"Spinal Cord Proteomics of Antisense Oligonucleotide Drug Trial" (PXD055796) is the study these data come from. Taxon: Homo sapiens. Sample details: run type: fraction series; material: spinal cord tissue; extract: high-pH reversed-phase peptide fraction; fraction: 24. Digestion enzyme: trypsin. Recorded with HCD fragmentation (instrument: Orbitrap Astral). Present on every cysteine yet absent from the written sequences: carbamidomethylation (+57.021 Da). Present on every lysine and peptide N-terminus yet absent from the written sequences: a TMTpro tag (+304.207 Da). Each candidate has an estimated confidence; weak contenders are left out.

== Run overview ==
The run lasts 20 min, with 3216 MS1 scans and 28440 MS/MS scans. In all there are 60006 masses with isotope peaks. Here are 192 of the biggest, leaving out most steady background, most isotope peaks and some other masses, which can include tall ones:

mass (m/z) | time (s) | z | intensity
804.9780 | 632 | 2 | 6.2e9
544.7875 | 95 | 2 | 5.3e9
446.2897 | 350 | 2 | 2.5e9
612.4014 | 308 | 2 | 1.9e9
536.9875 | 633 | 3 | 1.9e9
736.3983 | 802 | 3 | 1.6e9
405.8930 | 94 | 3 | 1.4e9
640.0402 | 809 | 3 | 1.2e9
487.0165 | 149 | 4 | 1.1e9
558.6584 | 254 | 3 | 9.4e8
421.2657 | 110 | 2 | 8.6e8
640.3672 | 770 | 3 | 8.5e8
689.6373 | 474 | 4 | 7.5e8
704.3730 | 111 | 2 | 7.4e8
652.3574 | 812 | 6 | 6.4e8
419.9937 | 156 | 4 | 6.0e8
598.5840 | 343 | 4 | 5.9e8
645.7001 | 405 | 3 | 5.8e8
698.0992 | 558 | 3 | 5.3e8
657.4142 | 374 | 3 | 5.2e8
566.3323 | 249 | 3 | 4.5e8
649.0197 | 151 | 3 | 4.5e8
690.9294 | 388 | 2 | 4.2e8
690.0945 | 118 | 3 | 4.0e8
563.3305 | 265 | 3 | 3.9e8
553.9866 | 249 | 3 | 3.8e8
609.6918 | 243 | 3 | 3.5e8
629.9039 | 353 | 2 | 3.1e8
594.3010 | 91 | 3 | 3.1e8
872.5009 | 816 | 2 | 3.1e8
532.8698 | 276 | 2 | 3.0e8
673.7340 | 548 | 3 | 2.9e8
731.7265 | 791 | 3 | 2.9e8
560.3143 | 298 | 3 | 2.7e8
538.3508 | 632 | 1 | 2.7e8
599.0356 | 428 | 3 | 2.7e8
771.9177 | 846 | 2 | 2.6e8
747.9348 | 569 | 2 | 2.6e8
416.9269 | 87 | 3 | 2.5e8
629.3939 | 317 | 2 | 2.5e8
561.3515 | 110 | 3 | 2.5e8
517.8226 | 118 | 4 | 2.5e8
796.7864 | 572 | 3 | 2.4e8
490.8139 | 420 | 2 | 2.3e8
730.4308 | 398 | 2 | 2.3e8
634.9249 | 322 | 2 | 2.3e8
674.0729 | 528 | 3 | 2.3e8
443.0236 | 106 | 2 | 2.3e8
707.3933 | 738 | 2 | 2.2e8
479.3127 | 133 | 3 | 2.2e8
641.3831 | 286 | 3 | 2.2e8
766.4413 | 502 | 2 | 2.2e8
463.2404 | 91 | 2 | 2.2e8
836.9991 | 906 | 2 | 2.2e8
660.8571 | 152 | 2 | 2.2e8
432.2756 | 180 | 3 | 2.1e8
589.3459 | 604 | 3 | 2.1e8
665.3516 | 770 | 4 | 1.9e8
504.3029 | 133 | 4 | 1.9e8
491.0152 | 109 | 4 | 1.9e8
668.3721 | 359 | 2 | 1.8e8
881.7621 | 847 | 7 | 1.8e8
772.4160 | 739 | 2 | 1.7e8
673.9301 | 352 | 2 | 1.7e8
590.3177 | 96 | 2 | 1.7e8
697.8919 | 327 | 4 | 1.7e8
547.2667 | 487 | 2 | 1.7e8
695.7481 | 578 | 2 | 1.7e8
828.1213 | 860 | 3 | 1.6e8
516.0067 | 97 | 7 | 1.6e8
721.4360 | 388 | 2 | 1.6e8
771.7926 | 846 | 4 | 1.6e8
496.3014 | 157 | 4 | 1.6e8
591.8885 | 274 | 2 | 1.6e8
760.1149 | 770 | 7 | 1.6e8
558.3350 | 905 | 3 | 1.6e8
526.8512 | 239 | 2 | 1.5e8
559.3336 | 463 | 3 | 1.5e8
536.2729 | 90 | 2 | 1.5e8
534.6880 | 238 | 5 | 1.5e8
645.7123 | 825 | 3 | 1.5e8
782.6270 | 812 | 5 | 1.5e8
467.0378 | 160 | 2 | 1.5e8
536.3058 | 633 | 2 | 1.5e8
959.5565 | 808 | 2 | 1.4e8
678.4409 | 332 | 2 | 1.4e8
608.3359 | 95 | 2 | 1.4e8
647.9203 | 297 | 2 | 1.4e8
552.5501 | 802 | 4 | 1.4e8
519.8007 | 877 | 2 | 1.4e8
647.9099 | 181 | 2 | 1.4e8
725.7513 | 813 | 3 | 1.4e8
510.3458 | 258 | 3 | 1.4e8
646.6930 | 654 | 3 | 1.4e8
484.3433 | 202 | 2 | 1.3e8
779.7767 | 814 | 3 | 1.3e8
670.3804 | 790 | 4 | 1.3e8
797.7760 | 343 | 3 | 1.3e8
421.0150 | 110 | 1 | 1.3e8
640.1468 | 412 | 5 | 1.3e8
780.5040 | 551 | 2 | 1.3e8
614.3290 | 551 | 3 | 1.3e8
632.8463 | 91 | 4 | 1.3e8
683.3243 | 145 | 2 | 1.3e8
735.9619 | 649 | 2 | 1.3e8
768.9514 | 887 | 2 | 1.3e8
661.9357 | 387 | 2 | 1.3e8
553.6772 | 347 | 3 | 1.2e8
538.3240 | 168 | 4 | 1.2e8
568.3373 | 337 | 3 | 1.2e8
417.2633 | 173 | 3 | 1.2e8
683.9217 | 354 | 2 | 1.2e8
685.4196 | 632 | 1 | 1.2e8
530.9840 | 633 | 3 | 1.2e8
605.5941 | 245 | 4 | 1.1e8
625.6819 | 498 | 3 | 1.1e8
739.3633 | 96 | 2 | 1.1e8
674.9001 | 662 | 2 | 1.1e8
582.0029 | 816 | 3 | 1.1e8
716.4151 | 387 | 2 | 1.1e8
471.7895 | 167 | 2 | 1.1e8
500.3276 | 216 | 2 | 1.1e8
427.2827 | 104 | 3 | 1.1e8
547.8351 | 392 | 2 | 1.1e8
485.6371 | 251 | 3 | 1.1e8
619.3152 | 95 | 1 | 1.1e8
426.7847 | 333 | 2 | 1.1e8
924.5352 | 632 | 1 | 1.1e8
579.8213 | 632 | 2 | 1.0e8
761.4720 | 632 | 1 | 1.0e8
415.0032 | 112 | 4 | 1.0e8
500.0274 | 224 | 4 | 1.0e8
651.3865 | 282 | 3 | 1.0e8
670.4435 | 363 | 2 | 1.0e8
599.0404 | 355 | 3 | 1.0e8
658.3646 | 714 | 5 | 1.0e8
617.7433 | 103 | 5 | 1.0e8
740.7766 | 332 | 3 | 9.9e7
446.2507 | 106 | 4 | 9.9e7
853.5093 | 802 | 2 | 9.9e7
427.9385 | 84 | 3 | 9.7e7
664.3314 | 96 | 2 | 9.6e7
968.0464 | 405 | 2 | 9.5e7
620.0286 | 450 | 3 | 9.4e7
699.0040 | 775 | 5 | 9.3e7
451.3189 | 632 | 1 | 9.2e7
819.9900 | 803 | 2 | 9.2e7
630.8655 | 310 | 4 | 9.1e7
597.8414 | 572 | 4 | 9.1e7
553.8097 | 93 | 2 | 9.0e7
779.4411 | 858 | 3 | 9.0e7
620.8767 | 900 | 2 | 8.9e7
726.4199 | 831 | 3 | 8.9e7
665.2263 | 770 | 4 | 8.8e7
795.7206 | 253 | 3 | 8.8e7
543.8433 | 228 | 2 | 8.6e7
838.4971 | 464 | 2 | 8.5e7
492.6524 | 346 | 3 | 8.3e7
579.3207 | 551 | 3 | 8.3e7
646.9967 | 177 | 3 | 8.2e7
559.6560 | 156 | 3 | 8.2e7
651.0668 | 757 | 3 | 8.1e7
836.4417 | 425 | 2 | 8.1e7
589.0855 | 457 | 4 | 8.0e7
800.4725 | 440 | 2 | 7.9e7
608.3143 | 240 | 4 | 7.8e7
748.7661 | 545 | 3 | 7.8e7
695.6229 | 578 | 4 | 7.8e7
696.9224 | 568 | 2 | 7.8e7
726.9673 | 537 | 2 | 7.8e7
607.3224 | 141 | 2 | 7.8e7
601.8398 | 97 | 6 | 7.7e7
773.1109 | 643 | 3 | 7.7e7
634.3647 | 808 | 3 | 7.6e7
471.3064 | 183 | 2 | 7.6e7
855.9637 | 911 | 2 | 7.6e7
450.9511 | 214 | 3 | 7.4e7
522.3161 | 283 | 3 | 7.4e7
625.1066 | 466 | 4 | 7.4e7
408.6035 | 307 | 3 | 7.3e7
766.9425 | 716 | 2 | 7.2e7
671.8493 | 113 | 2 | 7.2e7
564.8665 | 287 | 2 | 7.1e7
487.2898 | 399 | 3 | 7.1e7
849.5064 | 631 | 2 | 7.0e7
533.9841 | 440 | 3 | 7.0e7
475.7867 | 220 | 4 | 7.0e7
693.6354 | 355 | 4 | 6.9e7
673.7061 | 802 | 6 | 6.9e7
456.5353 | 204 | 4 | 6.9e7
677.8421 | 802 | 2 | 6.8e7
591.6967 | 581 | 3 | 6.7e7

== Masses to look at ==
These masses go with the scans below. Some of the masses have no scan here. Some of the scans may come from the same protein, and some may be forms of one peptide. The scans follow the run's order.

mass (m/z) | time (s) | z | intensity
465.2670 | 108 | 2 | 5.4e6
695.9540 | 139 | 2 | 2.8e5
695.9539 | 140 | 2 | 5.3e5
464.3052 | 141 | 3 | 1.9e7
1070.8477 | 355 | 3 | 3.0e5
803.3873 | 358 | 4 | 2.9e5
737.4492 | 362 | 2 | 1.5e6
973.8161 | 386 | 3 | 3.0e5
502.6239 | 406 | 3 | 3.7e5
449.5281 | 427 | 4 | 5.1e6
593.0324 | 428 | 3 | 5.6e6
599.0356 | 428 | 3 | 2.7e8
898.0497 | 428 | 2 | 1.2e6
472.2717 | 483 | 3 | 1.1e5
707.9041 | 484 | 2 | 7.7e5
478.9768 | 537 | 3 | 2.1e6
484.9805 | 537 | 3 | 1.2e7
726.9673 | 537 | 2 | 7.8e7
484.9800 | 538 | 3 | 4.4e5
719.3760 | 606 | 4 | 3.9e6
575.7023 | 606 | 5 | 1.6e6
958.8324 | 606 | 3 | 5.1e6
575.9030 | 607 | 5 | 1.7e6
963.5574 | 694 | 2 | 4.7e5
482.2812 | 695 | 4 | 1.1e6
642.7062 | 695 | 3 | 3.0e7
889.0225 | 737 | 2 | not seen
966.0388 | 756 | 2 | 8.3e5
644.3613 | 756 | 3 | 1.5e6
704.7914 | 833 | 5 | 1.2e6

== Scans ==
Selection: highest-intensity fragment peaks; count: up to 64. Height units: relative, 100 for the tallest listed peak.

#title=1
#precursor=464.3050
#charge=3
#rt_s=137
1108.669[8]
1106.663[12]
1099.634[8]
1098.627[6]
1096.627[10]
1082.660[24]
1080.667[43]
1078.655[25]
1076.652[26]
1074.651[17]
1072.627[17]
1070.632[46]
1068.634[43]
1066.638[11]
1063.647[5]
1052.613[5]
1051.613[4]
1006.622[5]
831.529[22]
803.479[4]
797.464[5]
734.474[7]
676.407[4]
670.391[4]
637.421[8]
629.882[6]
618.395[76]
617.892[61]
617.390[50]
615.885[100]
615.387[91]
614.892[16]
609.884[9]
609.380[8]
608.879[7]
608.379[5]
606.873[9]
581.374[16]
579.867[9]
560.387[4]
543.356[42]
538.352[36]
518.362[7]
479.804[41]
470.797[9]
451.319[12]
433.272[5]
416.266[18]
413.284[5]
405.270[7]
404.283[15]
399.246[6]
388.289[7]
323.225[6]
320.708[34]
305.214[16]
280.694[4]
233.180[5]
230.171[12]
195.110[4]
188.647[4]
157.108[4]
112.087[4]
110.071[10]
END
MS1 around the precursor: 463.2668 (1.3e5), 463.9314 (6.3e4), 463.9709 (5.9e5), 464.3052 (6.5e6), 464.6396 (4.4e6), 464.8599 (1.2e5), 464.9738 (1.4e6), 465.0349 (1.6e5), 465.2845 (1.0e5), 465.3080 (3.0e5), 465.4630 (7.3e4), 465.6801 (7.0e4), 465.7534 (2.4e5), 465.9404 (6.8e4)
Fragment ions: 451.319: y1 | 538.352: y2 | 637.421: y3 | 734.474: y4 | 831.529: y5 | 416.266: y5(2+) | 404.283: b1 | 560.387: b2 | 280.694: b2(2+) | 470.797: b6(2+) | 543.356: b2-NH3 | 320.708: b3-NH3(2+) | 112.087: Imm-R-NH3 | 305.214: whole tag
Assignment: VRPPVSK
P(correct): 99%

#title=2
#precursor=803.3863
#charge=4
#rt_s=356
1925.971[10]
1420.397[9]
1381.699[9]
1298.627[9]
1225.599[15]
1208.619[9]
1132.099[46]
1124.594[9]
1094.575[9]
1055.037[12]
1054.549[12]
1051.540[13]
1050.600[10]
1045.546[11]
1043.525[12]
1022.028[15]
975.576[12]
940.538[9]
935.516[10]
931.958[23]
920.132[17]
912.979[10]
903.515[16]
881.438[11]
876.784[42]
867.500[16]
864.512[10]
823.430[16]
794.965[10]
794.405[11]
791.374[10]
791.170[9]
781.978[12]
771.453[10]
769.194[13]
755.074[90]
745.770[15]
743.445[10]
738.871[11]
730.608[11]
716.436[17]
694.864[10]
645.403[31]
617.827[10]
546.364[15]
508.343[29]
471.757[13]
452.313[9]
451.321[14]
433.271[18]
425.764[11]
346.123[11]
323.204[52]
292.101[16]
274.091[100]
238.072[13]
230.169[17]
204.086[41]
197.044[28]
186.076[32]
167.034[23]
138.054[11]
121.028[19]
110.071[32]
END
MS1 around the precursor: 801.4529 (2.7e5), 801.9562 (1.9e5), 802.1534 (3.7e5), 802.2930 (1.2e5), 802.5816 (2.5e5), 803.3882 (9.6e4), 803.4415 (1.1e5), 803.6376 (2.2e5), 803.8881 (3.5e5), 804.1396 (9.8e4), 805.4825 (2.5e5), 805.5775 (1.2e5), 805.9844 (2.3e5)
Fragment ions: 451.321: y1 | 508.343: y2 | 645.403: y3 | 323.204: y3(2+) | 716.436: y4 | 433.271: b1 | 546.364: b2 | 903.515: b5 | 138.054: ox HexNAc fragment | 186.076: ox HexNAc-H2O | 204.086: ox HexNAc | 274.091: ox NeuAc-H2O | 292.101: ox NeuAc | 755.074: Y0(3+) | 1132.099: Y0(2+) | 346.123: internal-TDE | 110.071: Imm-H
Assignment: QLEEVT(+947.32)DEDIAAHGK
P(correct): 90%

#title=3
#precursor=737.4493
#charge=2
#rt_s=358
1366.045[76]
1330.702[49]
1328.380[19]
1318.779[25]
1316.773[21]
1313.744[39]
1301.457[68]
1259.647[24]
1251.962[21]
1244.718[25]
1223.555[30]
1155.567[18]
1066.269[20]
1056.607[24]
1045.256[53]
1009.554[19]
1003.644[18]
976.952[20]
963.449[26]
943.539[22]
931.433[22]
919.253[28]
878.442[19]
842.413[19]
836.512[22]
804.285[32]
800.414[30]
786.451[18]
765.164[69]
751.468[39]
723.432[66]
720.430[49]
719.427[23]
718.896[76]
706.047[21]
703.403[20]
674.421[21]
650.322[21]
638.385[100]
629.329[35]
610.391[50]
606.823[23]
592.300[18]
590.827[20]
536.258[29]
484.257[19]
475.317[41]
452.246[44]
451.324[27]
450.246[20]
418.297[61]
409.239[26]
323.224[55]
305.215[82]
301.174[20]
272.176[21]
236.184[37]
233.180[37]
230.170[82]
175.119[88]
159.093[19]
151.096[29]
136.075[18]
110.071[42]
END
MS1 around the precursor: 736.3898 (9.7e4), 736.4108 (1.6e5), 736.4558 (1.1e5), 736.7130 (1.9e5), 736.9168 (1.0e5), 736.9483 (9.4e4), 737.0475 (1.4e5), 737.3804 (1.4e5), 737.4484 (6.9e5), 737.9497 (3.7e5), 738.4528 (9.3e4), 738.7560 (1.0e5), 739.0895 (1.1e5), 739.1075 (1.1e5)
Fragment ions: 451.324: y1 | 723.432: y4 | 836.512: y5 | 1056.607: y7 | 418.297: b1 | 475.317: b2 | 638.385: b3 | 751.468: b4 | 610.391: a3 | 136.075: Imm-Y | 305.215: whole tag
Assignment: LGYINTGK
P(correct): 95%

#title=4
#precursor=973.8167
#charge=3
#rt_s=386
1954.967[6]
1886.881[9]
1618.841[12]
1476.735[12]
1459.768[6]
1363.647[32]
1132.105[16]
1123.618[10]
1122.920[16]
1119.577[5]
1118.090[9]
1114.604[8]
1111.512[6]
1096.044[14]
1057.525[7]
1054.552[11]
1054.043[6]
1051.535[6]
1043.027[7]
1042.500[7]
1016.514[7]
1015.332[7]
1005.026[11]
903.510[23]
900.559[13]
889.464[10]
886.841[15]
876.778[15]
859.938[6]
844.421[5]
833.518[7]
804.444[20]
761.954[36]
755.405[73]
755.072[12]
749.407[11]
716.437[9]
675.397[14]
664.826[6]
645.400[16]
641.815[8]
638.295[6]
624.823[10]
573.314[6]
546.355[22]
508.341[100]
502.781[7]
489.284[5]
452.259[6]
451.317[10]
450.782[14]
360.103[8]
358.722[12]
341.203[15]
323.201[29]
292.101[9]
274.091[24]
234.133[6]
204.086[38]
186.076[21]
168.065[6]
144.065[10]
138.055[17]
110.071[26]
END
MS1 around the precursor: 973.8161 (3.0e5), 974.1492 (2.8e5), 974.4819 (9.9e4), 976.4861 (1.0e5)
Fragment ions: 451.317: y1 | 508.341: y2 | 645.400: y3 | 323.201: y3(2+) | 716.437: y4 | 358.722: y4(2+) | 900.559: y6 | 450.782: y6(2+) | 1459.768: y11 | 546.355: b2 | 675.397: b3 | 804.444: b4 | 903.510: b5 | 1119.577: b7 | 1363.647: b9 | 1476.735: b10 | 138.055: ox HexNAc fragment | 144.065: ox HexNAc fragment | 168.065: ox HexNAc-2H2O | 186.076: ox HexNAc-H2O | 204.086: ox HexNAc | 274.091: ox NeuAc-H2O | 292.101: ox NeuAc | 755.072: Y0(3+) | 1132.105: Y0(2+) | 360.103: internal-DED | 110.071: Imm-H
Assignment: QLEEVT(+656.23)DEDIAAHGK
P(correct): 90%

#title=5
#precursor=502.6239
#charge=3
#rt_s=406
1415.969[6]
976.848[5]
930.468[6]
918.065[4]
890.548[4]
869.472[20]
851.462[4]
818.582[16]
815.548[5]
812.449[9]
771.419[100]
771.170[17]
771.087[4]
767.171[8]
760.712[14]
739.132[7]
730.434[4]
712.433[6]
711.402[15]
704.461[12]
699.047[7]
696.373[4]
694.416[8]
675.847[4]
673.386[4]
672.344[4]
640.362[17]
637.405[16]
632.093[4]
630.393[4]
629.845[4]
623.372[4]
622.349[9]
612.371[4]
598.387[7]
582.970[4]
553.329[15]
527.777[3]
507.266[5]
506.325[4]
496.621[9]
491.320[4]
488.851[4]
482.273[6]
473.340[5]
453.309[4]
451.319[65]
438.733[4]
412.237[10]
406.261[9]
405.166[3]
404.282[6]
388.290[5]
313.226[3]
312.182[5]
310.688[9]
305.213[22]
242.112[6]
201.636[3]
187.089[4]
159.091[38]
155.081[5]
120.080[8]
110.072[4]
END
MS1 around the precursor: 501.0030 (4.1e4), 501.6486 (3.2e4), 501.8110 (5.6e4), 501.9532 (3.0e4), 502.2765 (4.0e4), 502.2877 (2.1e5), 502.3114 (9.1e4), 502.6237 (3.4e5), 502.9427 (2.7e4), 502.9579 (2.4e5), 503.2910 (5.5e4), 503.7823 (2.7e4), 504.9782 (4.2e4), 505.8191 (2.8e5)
Fragment ions: 451.319: y1 | 637.405: y2 | 694.416: y3 | 406.261: b1 | 553.329: b2 | 640.362: b3 | 711.402: b4 | 812.449: b5 | 869.472: b6 | 310.688: y2-NH3(2+) | 622.349: b3-H2O | 851.462: b6-H2O | 612.371: a3 | 496.621: precursor-H2O(3+) | 120.080: Imm-F | 159.091: Imm-W | 305.213: whole tag
Assignment: TFSATGWK
P(correct): 99%

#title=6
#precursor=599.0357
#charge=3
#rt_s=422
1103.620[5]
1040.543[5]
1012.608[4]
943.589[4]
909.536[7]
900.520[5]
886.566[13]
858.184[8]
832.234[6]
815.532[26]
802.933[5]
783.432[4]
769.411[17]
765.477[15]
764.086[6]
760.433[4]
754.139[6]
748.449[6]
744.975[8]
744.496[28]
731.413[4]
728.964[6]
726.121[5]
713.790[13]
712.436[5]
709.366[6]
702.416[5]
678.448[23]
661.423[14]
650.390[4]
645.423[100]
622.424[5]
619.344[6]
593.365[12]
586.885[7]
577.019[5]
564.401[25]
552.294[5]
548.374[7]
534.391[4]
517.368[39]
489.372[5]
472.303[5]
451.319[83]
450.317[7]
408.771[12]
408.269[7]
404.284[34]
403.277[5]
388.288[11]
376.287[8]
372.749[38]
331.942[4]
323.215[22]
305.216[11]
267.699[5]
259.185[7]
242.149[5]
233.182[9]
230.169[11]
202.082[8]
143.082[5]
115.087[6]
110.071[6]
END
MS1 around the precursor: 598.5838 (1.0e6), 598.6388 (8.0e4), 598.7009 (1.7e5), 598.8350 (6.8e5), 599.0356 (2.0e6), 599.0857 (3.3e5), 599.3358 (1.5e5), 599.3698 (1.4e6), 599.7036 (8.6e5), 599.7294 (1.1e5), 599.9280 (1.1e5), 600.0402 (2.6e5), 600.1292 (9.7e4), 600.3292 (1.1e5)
Fragment ions: 451.319: y1 | 564.401: y2 | 678.448: y3 | 765.477: y4 | 909.536: y6 | 404.284: b1 | 517.368: b2 | 645.423: b3 | 744.496: b4 | 815.532: b5 | 886.566: b6 | 943.589: b7 | 661.423: y3-NH3 | 748.449: y4-NH3 | 1012.608: b8-H2O | 376.287: a1 | 489.372: a2 | 593.365: precursor-NH3(3+) | 115.087: internal-AA-CO | 143.082: internal-AA | 202.082: internal-SN | 242.149: internal-IQ | 305.216: whole tag
Assignment: VIQVAAGSSNLK
P(correct): 99%

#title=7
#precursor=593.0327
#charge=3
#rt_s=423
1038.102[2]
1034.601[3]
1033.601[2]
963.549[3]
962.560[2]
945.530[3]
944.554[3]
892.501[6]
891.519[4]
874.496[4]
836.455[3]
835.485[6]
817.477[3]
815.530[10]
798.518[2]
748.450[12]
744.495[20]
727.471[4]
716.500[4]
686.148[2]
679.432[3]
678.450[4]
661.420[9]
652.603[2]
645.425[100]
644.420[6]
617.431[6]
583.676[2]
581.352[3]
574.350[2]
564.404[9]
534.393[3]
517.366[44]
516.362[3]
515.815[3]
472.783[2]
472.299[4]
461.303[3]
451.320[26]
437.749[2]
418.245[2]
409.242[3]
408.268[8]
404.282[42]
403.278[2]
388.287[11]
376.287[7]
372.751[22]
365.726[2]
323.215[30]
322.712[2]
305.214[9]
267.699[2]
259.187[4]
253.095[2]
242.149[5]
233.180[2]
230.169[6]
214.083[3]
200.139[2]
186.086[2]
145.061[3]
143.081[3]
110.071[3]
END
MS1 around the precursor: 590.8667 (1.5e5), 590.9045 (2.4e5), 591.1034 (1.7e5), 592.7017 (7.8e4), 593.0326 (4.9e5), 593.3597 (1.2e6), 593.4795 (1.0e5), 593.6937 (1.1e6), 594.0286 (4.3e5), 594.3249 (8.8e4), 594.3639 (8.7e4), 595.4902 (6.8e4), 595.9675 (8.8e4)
Fragment ions: 451.320: y1 | 564.404: y2 | 678.450: y3 | 891.519: y6 | 962.560: y7 | 1033.601: y8 | 404.282: b1 | 517.366: b2 | 645.425: b3 | 744.495: b4 | 815.530: b5 | 661.420: y3-NH3 | 748.450: y4-NH3 | 817.477: y5-NH3 | 409.242: y5-NH3(2+) | 874.496: y6-NH3 | 437.749: y6-NH3(2+) | 944.554: y7-H2O | 945.530: y7-NH3 | 472.783: y7-H2O(2+) | 727.471: b4-NH3 | 376.287: a1 | 617.431: a3 | 716.500: a4 | 143.081: internal-AA | 214.083: internal-GS(-18.01)S | 242.149: internal-IQ | 305.214: whole tag | 1034.601: y8 iso1
Assignment: VIQVAAGS(-18.01)SNLK
P(correct): 50%
Other possibilities: VIQVAAGSS(-18.01)NLK [40%]

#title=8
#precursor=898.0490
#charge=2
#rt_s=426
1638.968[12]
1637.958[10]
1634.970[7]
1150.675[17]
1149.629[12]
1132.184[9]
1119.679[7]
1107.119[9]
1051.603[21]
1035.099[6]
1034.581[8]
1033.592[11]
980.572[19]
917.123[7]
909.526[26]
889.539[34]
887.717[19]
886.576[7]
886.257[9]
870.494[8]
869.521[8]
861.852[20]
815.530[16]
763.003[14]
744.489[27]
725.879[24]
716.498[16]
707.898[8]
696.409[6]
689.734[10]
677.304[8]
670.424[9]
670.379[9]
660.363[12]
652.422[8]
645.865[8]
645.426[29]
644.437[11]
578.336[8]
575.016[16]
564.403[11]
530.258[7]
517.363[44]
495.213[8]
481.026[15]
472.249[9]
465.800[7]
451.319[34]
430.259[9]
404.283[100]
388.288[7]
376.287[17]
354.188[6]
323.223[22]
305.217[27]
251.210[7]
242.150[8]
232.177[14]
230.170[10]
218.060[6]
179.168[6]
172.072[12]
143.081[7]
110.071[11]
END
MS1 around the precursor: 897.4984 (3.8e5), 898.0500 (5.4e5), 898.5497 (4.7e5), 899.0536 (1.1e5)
Same neutral mass as scan 6, in a different charge state and at about the same time. Recurring here: scan 6's b2, b3, b4, b5, b6, y1, y2 and y6.
Fragment ions: 451.319: y1 | 564.403: y2 | 909.526: y6 | 980.572: y7 | 1051.603: y8 | 1150.675: y9 | 696.409: y11(2+) | 404.283: b1 | 517.363: b2 | 645.426: b3 | 744.489: b4 | 815.530: b5 | 886.576: b6 | 1033.592: y8-H2O | 1034.581: y8-NH3 | 376.287: a1 | 716.498: a4 | 889.539: precursor-NH3(2+) | 143.081: internal-AA | 242.150: internal-IQ
Assignment: VIQVAAGSSNLK
P(correct): 99%

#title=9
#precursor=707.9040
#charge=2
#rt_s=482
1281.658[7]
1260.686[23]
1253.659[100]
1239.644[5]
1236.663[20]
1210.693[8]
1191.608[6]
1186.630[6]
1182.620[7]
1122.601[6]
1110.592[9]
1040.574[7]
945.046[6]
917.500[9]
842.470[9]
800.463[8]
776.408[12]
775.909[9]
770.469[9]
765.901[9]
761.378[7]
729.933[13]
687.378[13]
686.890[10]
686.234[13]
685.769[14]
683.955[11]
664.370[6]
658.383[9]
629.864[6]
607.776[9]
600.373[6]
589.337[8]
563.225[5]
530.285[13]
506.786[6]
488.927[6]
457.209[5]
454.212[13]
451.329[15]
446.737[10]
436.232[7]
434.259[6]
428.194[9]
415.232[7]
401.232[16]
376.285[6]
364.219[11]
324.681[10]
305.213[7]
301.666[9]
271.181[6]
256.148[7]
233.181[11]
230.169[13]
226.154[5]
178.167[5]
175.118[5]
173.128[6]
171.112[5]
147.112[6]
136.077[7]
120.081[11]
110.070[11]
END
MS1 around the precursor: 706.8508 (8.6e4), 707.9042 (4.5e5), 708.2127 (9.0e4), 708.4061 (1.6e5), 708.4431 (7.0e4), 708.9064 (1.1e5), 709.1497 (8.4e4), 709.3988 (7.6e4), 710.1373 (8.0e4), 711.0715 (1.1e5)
Fragment ions: 175.118: y1 | 687.378: y7 | 800.463: y8 | 842.470: b5 | 1040.574: b7 | 271.181: y2-NH3 | 120.081: Imm-F | 136.077: Imm-Y | 305.213: whole tag
Assignment: FYLGGPTSIR
P(correct): 90%

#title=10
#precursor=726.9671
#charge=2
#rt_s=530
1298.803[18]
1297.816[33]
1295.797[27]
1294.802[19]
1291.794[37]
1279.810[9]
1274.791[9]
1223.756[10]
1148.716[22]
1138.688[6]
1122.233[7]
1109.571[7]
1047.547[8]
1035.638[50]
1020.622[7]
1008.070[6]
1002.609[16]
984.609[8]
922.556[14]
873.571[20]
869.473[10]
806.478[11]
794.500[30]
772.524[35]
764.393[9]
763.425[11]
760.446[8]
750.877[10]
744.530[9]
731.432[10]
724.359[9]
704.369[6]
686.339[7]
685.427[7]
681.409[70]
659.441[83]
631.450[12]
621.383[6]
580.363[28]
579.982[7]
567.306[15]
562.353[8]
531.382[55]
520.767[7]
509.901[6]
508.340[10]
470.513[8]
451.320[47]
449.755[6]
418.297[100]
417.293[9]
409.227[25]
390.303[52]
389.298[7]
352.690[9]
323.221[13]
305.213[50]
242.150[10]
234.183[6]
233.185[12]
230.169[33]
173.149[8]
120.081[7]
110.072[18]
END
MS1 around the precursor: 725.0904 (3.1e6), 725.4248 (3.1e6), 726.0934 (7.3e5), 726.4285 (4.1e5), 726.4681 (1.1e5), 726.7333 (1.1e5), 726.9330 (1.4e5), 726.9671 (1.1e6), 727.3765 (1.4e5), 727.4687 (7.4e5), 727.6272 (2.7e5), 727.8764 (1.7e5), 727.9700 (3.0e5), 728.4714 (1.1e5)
Fragment ions: 451.320: y1 | 580.363: y2 | 681.409: y3 | 794.500: y4 | 922.556: y5 | 1035.638: y6 | 418.297: b1 | 531.382: b2 | 659.441: b3 | 772.524: b4 | 873.571: b5 | 1002.609: b6 | 562.353: y2-H2O | 984.609: b6-H2O | 390.303: a1 | 631.450: a3 | 744.530: a4 | 242.150: internal-LQ | 305.213: whole tag
Assignment: LLQLTEK
P(correct): 95%

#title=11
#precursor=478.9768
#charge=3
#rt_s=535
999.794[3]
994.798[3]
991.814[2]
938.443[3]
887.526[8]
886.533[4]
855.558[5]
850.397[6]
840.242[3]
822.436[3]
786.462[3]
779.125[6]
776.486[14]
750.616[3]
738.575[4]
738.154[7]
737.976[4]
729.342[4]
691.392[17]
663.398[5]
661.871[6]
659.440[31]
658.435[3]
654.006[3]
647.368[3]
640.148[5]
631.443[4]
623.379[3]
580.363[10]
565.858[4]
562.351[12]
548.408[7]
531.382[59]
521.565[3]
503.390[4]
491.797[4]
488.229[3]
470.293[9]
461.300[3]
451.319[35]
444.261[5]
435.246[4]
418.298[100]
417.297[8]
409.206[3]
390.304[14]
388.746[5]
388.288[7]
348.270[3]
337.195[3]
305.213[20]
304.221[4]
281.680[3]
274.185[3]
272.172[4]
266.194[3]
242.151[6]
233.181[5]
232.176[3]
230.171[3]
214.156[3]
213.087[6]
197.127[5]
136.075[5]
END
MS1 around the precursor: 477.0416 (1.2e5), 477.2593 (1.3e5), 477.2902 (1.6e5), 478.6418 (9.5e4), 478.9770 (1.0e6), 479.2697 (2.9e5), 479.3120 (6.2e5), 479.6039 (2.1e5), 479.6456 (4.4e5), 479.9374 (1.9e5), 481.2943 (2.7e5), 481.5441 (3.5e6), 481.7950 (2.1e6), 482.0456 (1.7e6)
Relative to scan 10, the neutral mass is about 18.01 Da lighter. Shared peaks include scan 10's b1, b2, b3, y1 and y2. Shifted by that mass: scan 10's b5 to 855.558, y3 to 663.398, y4 to 776.486.
Fragment ions: 451.319: y1 | 580.363: y2 | 663.398: y3 | 776.486: y4 | 388.746: y4(2+) | 418.298: b1 | 531.382: b2 | 659.440: b3 | 855.558: b5 | 562.351: y2-H2O | 281.680: y2-H2O(2+) | 886.533: y5-H2O | 444.261: y5-NH3(2+) | 390.304: a1 | 503.390: a2 | 631.443: a3 | 197.127: internal-LT(-18.01) | 213.087: internal-T(-18.01)E | 214.156: internal-LQ-CO | 242.151: internal-LQ | 305.213: whole tag
Assignment: LLQLT(-18.01)EK
P(correct): 80%
Other possibilities: LLQLTE(-18.01)K [5%]

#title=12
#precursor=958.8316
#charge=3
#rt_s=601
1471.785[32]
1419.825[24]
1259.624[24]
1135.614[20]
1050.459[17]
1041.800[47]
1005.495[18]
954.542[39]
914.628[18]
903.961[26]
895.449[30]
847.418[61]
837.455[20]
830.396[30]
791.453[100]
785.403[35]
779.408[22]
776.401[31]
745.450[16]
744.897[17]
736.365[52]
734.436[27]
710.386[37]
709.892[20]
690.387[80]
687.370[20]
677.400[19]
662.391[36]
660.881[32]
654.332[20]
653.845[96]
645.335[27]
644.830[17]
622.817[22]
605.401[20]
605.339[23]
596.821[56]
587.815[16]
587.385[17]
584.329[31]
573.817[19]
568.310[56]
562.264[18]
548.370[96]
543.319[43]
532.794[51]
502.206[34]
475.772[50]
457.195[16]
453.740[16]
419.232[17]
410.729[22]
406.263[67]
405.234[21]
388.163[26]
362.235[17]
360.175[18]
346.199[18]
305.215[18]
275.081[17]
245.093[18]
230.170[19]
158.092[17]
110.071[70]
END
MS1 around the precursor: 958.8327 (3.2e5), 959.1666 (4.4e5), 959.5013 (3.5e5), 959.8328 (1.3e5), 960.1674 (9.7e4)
Fragment ions: 548.370: y2 | 605.401: y3 | 734.436: y4 | 791.453: y5 | 406.263: b1 | 543.319: b2 | 690.387: b3 | 837.455: b4 | 419.232: b4(2+) | 475.772: b5(2+) | 532.794: b6(2+) | 1135.614: b7 | 568.310: b7(2+) | 596.821: b8(2+) | 653.845: b9(2+) | 710.386: b10(2+) | 847.418: b12(2+) | 903.961: b13(2+) | 587.385: y3-H2O | 776.401: y11-NH3(2+) | 587.815: b8-H2O(2+) | 644.830: b9-H2O(2+) | 645.335: b9-NH3(2+) | 895.449: b13-NH3(2+) | 662.391: a3 | 275.081: internal-CN | 388.163: internal-NLC | 502.206: internal-NLCN | 110.071: Imm-H | 305.215: whole tag
Assignment: THFFLNAGNLCNLNYGEGPK
P(correct): 99%

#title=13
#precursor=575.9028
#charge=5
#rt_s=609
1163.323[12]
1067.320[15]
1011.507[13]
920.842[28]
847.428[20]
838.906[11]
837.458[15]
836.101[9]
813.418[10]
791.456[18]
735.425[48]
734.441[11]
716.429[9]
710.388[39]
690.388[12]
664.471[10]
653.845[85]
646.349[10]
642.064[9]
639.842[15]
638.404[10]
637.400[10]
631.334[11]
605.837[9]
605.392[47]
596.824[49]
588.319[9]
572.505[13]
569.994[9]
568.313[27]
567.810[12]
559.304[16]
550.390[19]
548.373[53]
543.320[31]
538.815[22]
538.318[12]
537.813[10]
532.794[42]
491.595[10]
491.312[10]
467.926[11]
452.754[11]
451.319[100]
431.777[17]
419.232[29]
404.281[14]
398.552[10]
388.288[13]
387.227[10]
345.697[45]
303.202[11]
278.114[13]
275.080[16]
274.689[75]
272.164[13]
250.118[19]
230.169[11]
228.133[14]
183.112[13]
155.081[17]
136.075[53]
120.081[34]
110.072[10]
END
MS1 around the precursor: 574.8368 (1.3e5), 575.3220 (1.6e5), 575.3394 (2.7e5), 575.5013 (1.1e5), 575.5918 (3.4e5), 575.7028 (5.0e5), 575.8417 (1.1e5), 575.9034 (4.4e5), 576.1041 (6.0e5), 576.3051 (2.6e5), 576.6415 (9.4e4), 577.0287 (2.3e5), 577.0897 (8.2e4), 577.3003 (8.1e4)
Fragment ions: 451.319: y1 | 548.373: y2 | 274.689: y2(2+) | 605.392: y3 | 303.202: y3(2+) | 734.441: y4 | 791.456: y5 | 543.320: b2 | 272.164: b2(2+) | 690.388: b3 | 345.697: b3(2+) | 837.458: b4 | 419.232: b4(2+) | 532.794: b6(2+) | 568.313: b7(2+) | 596.824: b8(2+) | 653.845: b9(2+) | 710.388: b10(2+) | 847.428: b12(2+) | 716.429: y4-H2O | 387.227: y5-H2O(2+) | 559.304: b7-H2O(2+) | 838.906: b12-NH3(2+) | 155.081: internal-GP | 228.133: internal-LN | 250.118: internal-NY-CO | 275.080: internal-CN | 278.114: internal-NY | 110.072: Imm-H | 120.081: Imm-F | 136.075: Imm-Y
Assignment: THFFLNAGNLCNLNYGEGPK at M+1
P(correct): 99%

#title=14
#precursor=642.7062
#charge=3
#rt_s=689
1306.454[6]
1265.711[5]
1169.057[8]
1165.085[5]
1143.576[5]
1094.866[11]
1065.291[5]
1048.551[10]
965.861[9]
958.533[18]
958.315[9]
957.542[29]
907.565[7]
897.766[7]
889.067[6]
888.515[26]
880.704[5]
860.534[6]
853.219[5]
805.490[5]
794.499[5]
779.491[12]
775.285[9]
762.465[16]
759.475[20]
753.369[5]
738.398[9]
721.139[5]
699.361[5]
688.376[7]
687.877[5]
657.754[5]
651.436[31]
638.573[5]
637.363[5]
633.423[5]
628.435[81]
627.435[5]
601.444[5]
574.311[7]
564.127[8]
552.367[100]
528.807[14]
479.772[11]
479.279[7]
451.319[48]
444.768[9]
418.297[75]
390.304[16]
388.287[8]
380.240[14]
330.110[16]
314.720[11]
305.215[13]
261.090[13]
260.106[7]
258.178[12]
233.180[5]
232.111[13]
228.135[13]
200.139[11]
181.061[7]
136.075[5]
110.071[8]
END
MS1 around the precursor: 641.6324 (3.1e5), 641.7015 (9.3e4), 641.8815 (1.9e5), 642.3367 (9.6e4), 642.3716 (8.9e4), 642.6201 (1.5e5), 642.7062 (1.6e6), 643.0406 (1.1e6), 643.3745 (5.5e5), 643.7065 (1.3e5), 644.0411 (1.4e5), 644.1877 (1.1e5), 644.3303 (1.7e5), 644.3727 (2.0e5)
Fragment ions: 451.319: y1 | 552.367: y2 | 651.436: y3 | 779.491: y4 | 418.297: b1 | 628.435: b3 | 759.475: b4 | 888.515: b5 | 1048.551: b6 | 633.423: y3-H2O | 762.465: y4-NH3 | 390.304: a1 | 200.139: internal-VQ-CO | 228.135: internal-VQ | 232.111: internal-CV-CO | 260.106: internal-CV | 261.090: internal-ME | 305.215: whole tag
Assignment: LPLMECVQVTK
P(correct): 99%

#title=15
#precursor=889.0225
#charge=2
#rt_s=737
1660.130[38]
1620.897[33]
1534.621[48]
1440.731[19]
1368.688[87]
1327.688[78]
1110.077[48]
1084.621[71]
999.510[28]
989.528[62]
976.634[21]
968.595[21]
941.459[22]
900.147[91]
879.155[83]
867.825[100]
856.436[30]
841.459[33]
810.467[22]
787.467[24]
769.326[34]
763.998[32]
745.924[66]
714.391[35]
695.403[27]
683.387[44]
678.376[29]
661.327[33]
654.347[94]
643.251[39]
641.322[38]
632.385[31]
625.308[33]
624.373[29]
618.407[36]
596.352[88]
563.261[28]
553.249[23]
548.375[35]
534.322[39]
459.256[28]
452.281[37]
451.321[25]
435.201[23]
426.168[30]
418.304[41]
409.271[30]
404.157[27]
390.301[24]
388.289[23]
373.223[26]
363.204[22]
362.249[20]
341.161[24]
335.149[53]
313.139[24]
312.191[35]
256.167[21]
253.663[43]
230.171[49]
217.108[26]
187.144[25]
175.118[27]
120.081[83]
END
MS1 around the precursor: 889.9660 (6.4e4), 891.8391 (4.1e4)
Fragment ions: 451.321: y1 | 976.634: y6 | 654.347: b3 | 999.510: b6 | 120.081: Imm-F
Assignment: SFDFPTLITK
P(correct): 90%

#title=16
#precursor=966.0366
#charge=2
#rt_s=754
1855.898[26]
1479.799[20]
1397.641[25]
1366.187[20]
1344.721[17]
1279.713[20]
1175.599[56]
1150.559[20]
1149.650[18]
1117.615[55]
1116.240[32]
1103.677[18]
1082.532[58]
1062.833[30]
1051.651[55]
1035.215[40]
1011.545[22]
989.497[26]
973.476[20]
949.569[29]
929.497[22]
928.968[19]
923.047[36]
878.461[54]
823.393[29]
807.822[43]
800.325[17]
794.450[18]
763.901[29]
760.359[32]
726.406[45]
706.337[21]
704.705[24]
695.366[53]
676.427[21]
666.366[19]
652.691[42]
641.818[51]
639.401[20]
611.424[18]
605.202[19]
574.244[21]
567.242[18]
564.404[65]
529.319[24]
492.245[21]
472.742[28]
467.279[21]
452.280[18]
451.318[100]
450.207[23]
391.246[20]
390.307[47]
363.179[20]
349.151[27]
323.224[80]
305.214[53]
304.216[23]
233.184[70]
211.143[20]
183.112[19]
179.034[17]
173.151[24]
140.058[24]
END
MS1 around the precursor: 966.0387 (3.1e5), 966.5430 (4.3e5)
Fragment ions: 451.318: y1 | 564.404: y2 | 1479.799: y9 | 452.280: b1 | 695.366: b3 | 794.450: b4 | 1082.532: b6 | 305.214: whole tag
Assignment: FDQVCQWVLK
P(correct): 99%

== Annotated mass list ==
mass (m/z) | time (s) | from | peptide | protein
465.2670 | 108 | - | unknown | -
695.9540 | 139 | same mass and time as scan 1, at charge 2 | VRPPVSK | PFKM
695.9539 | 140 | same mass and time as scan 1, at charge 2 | VRPPVSK | PFKM
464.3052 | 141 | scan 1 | VRPPVSK | PFKM
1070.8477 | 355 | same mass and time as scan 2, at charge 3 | QLEEVT(+947.32)DEDIAAHGK | VCAN
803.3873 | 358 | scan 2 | QLEEVT(+947.32)DEDIAAHGK | VCAN
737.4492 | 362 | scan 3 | LGYINTGK | ALDH2
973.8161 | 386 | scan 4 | QLEEVT(+656.23)DEDIAAHGK | VCAN
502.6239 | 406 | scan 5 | TFSATGWK | KYAT1
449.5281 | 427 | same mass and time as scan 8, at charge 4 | VIQVAAGSSNLK | ALDH2
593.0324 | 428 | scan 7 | VIQVAAGS(-18.01)SNLK (site uncertain) | ALDH2
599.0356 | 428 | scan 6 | VIQVAAGSSNLK | ALDH2
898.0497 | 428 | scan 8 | VIQVAAGSSNLK | ALDH2
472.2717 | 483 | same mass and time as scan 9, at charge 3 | FYLGGPTSIR | SAMM50
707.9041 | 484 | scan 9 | FYLGGPTSIR | SAMM50
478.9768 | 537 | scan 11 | LLQLT(-18.01)EK (site uncertain) | SPTBN1 (or a close relative)
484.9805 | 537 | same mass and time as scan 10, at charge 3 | LLQLTEK | SPTBN1 (or a close relative)
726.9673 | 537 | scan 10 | LLQLTEK | SPTBN1 (or a close relative)
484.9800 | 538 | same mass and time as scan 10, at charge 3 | LLQLTEK | SPTBN1 (or a close relative)
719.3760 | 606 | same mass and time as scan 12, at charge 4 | THFFLNAGNLCNLNYGEGPK | SAMM50
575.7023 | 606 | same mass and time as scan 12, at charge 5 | THFFLNAGNLCNLNYGEGPK | SAMM50
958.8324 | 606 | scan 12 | THFFLNAGNLCNLNYGEGPK | SAMM50
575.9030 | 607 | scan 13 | THFFLNAGNLCNLNYGEGPK at M+1 | SAMM50
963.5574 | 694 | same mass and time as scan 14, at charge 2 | LPLMECVQVTK | PFKM
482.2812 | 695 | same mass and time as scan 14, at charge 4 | LPLMECVQVTK | PFKM
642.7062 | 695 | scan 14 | LPLMECVQVTK | PFKM
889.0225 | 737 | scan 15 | SFDFPTLITK | VCAN
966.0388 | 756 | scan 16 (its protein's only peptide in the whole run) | FDQVCQWVLK | MTOR (rests on one peptide)
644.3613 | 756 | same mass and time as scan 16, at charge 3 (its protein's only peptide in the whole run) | FDQVCQWVLK | MTOR (rests on one peptide)
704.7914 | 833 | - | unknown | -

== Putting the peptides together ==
- Scans 1 and 14: 2 peptides of ATP-dependent 6-phosphofructokinase, muscle type (PFKM, P08237). These scans cover residues 346-356 and 391-397 of its 780 residues.
- Scans 2, 4 and 15: 2 peptides of Versican core protein (VCAN, P13611). These scans cover residues 746-755 and 864-878 of its 3396 residues.
- Scans 3, 6, 7 and 8: 2 peptides of Aldehyde dehydrogenase, mitochondrial (ALDH2, P05091). These scans cover residues 269-280 and 371-378 of its 517 residues.
- Scans 9, 12 and 13: 2 peptides of Sorting and assembly machinery component 50 homolog (SAMM50, Q9Y512). These scans cover residues 337-346 and 393-412 of its 469 residues.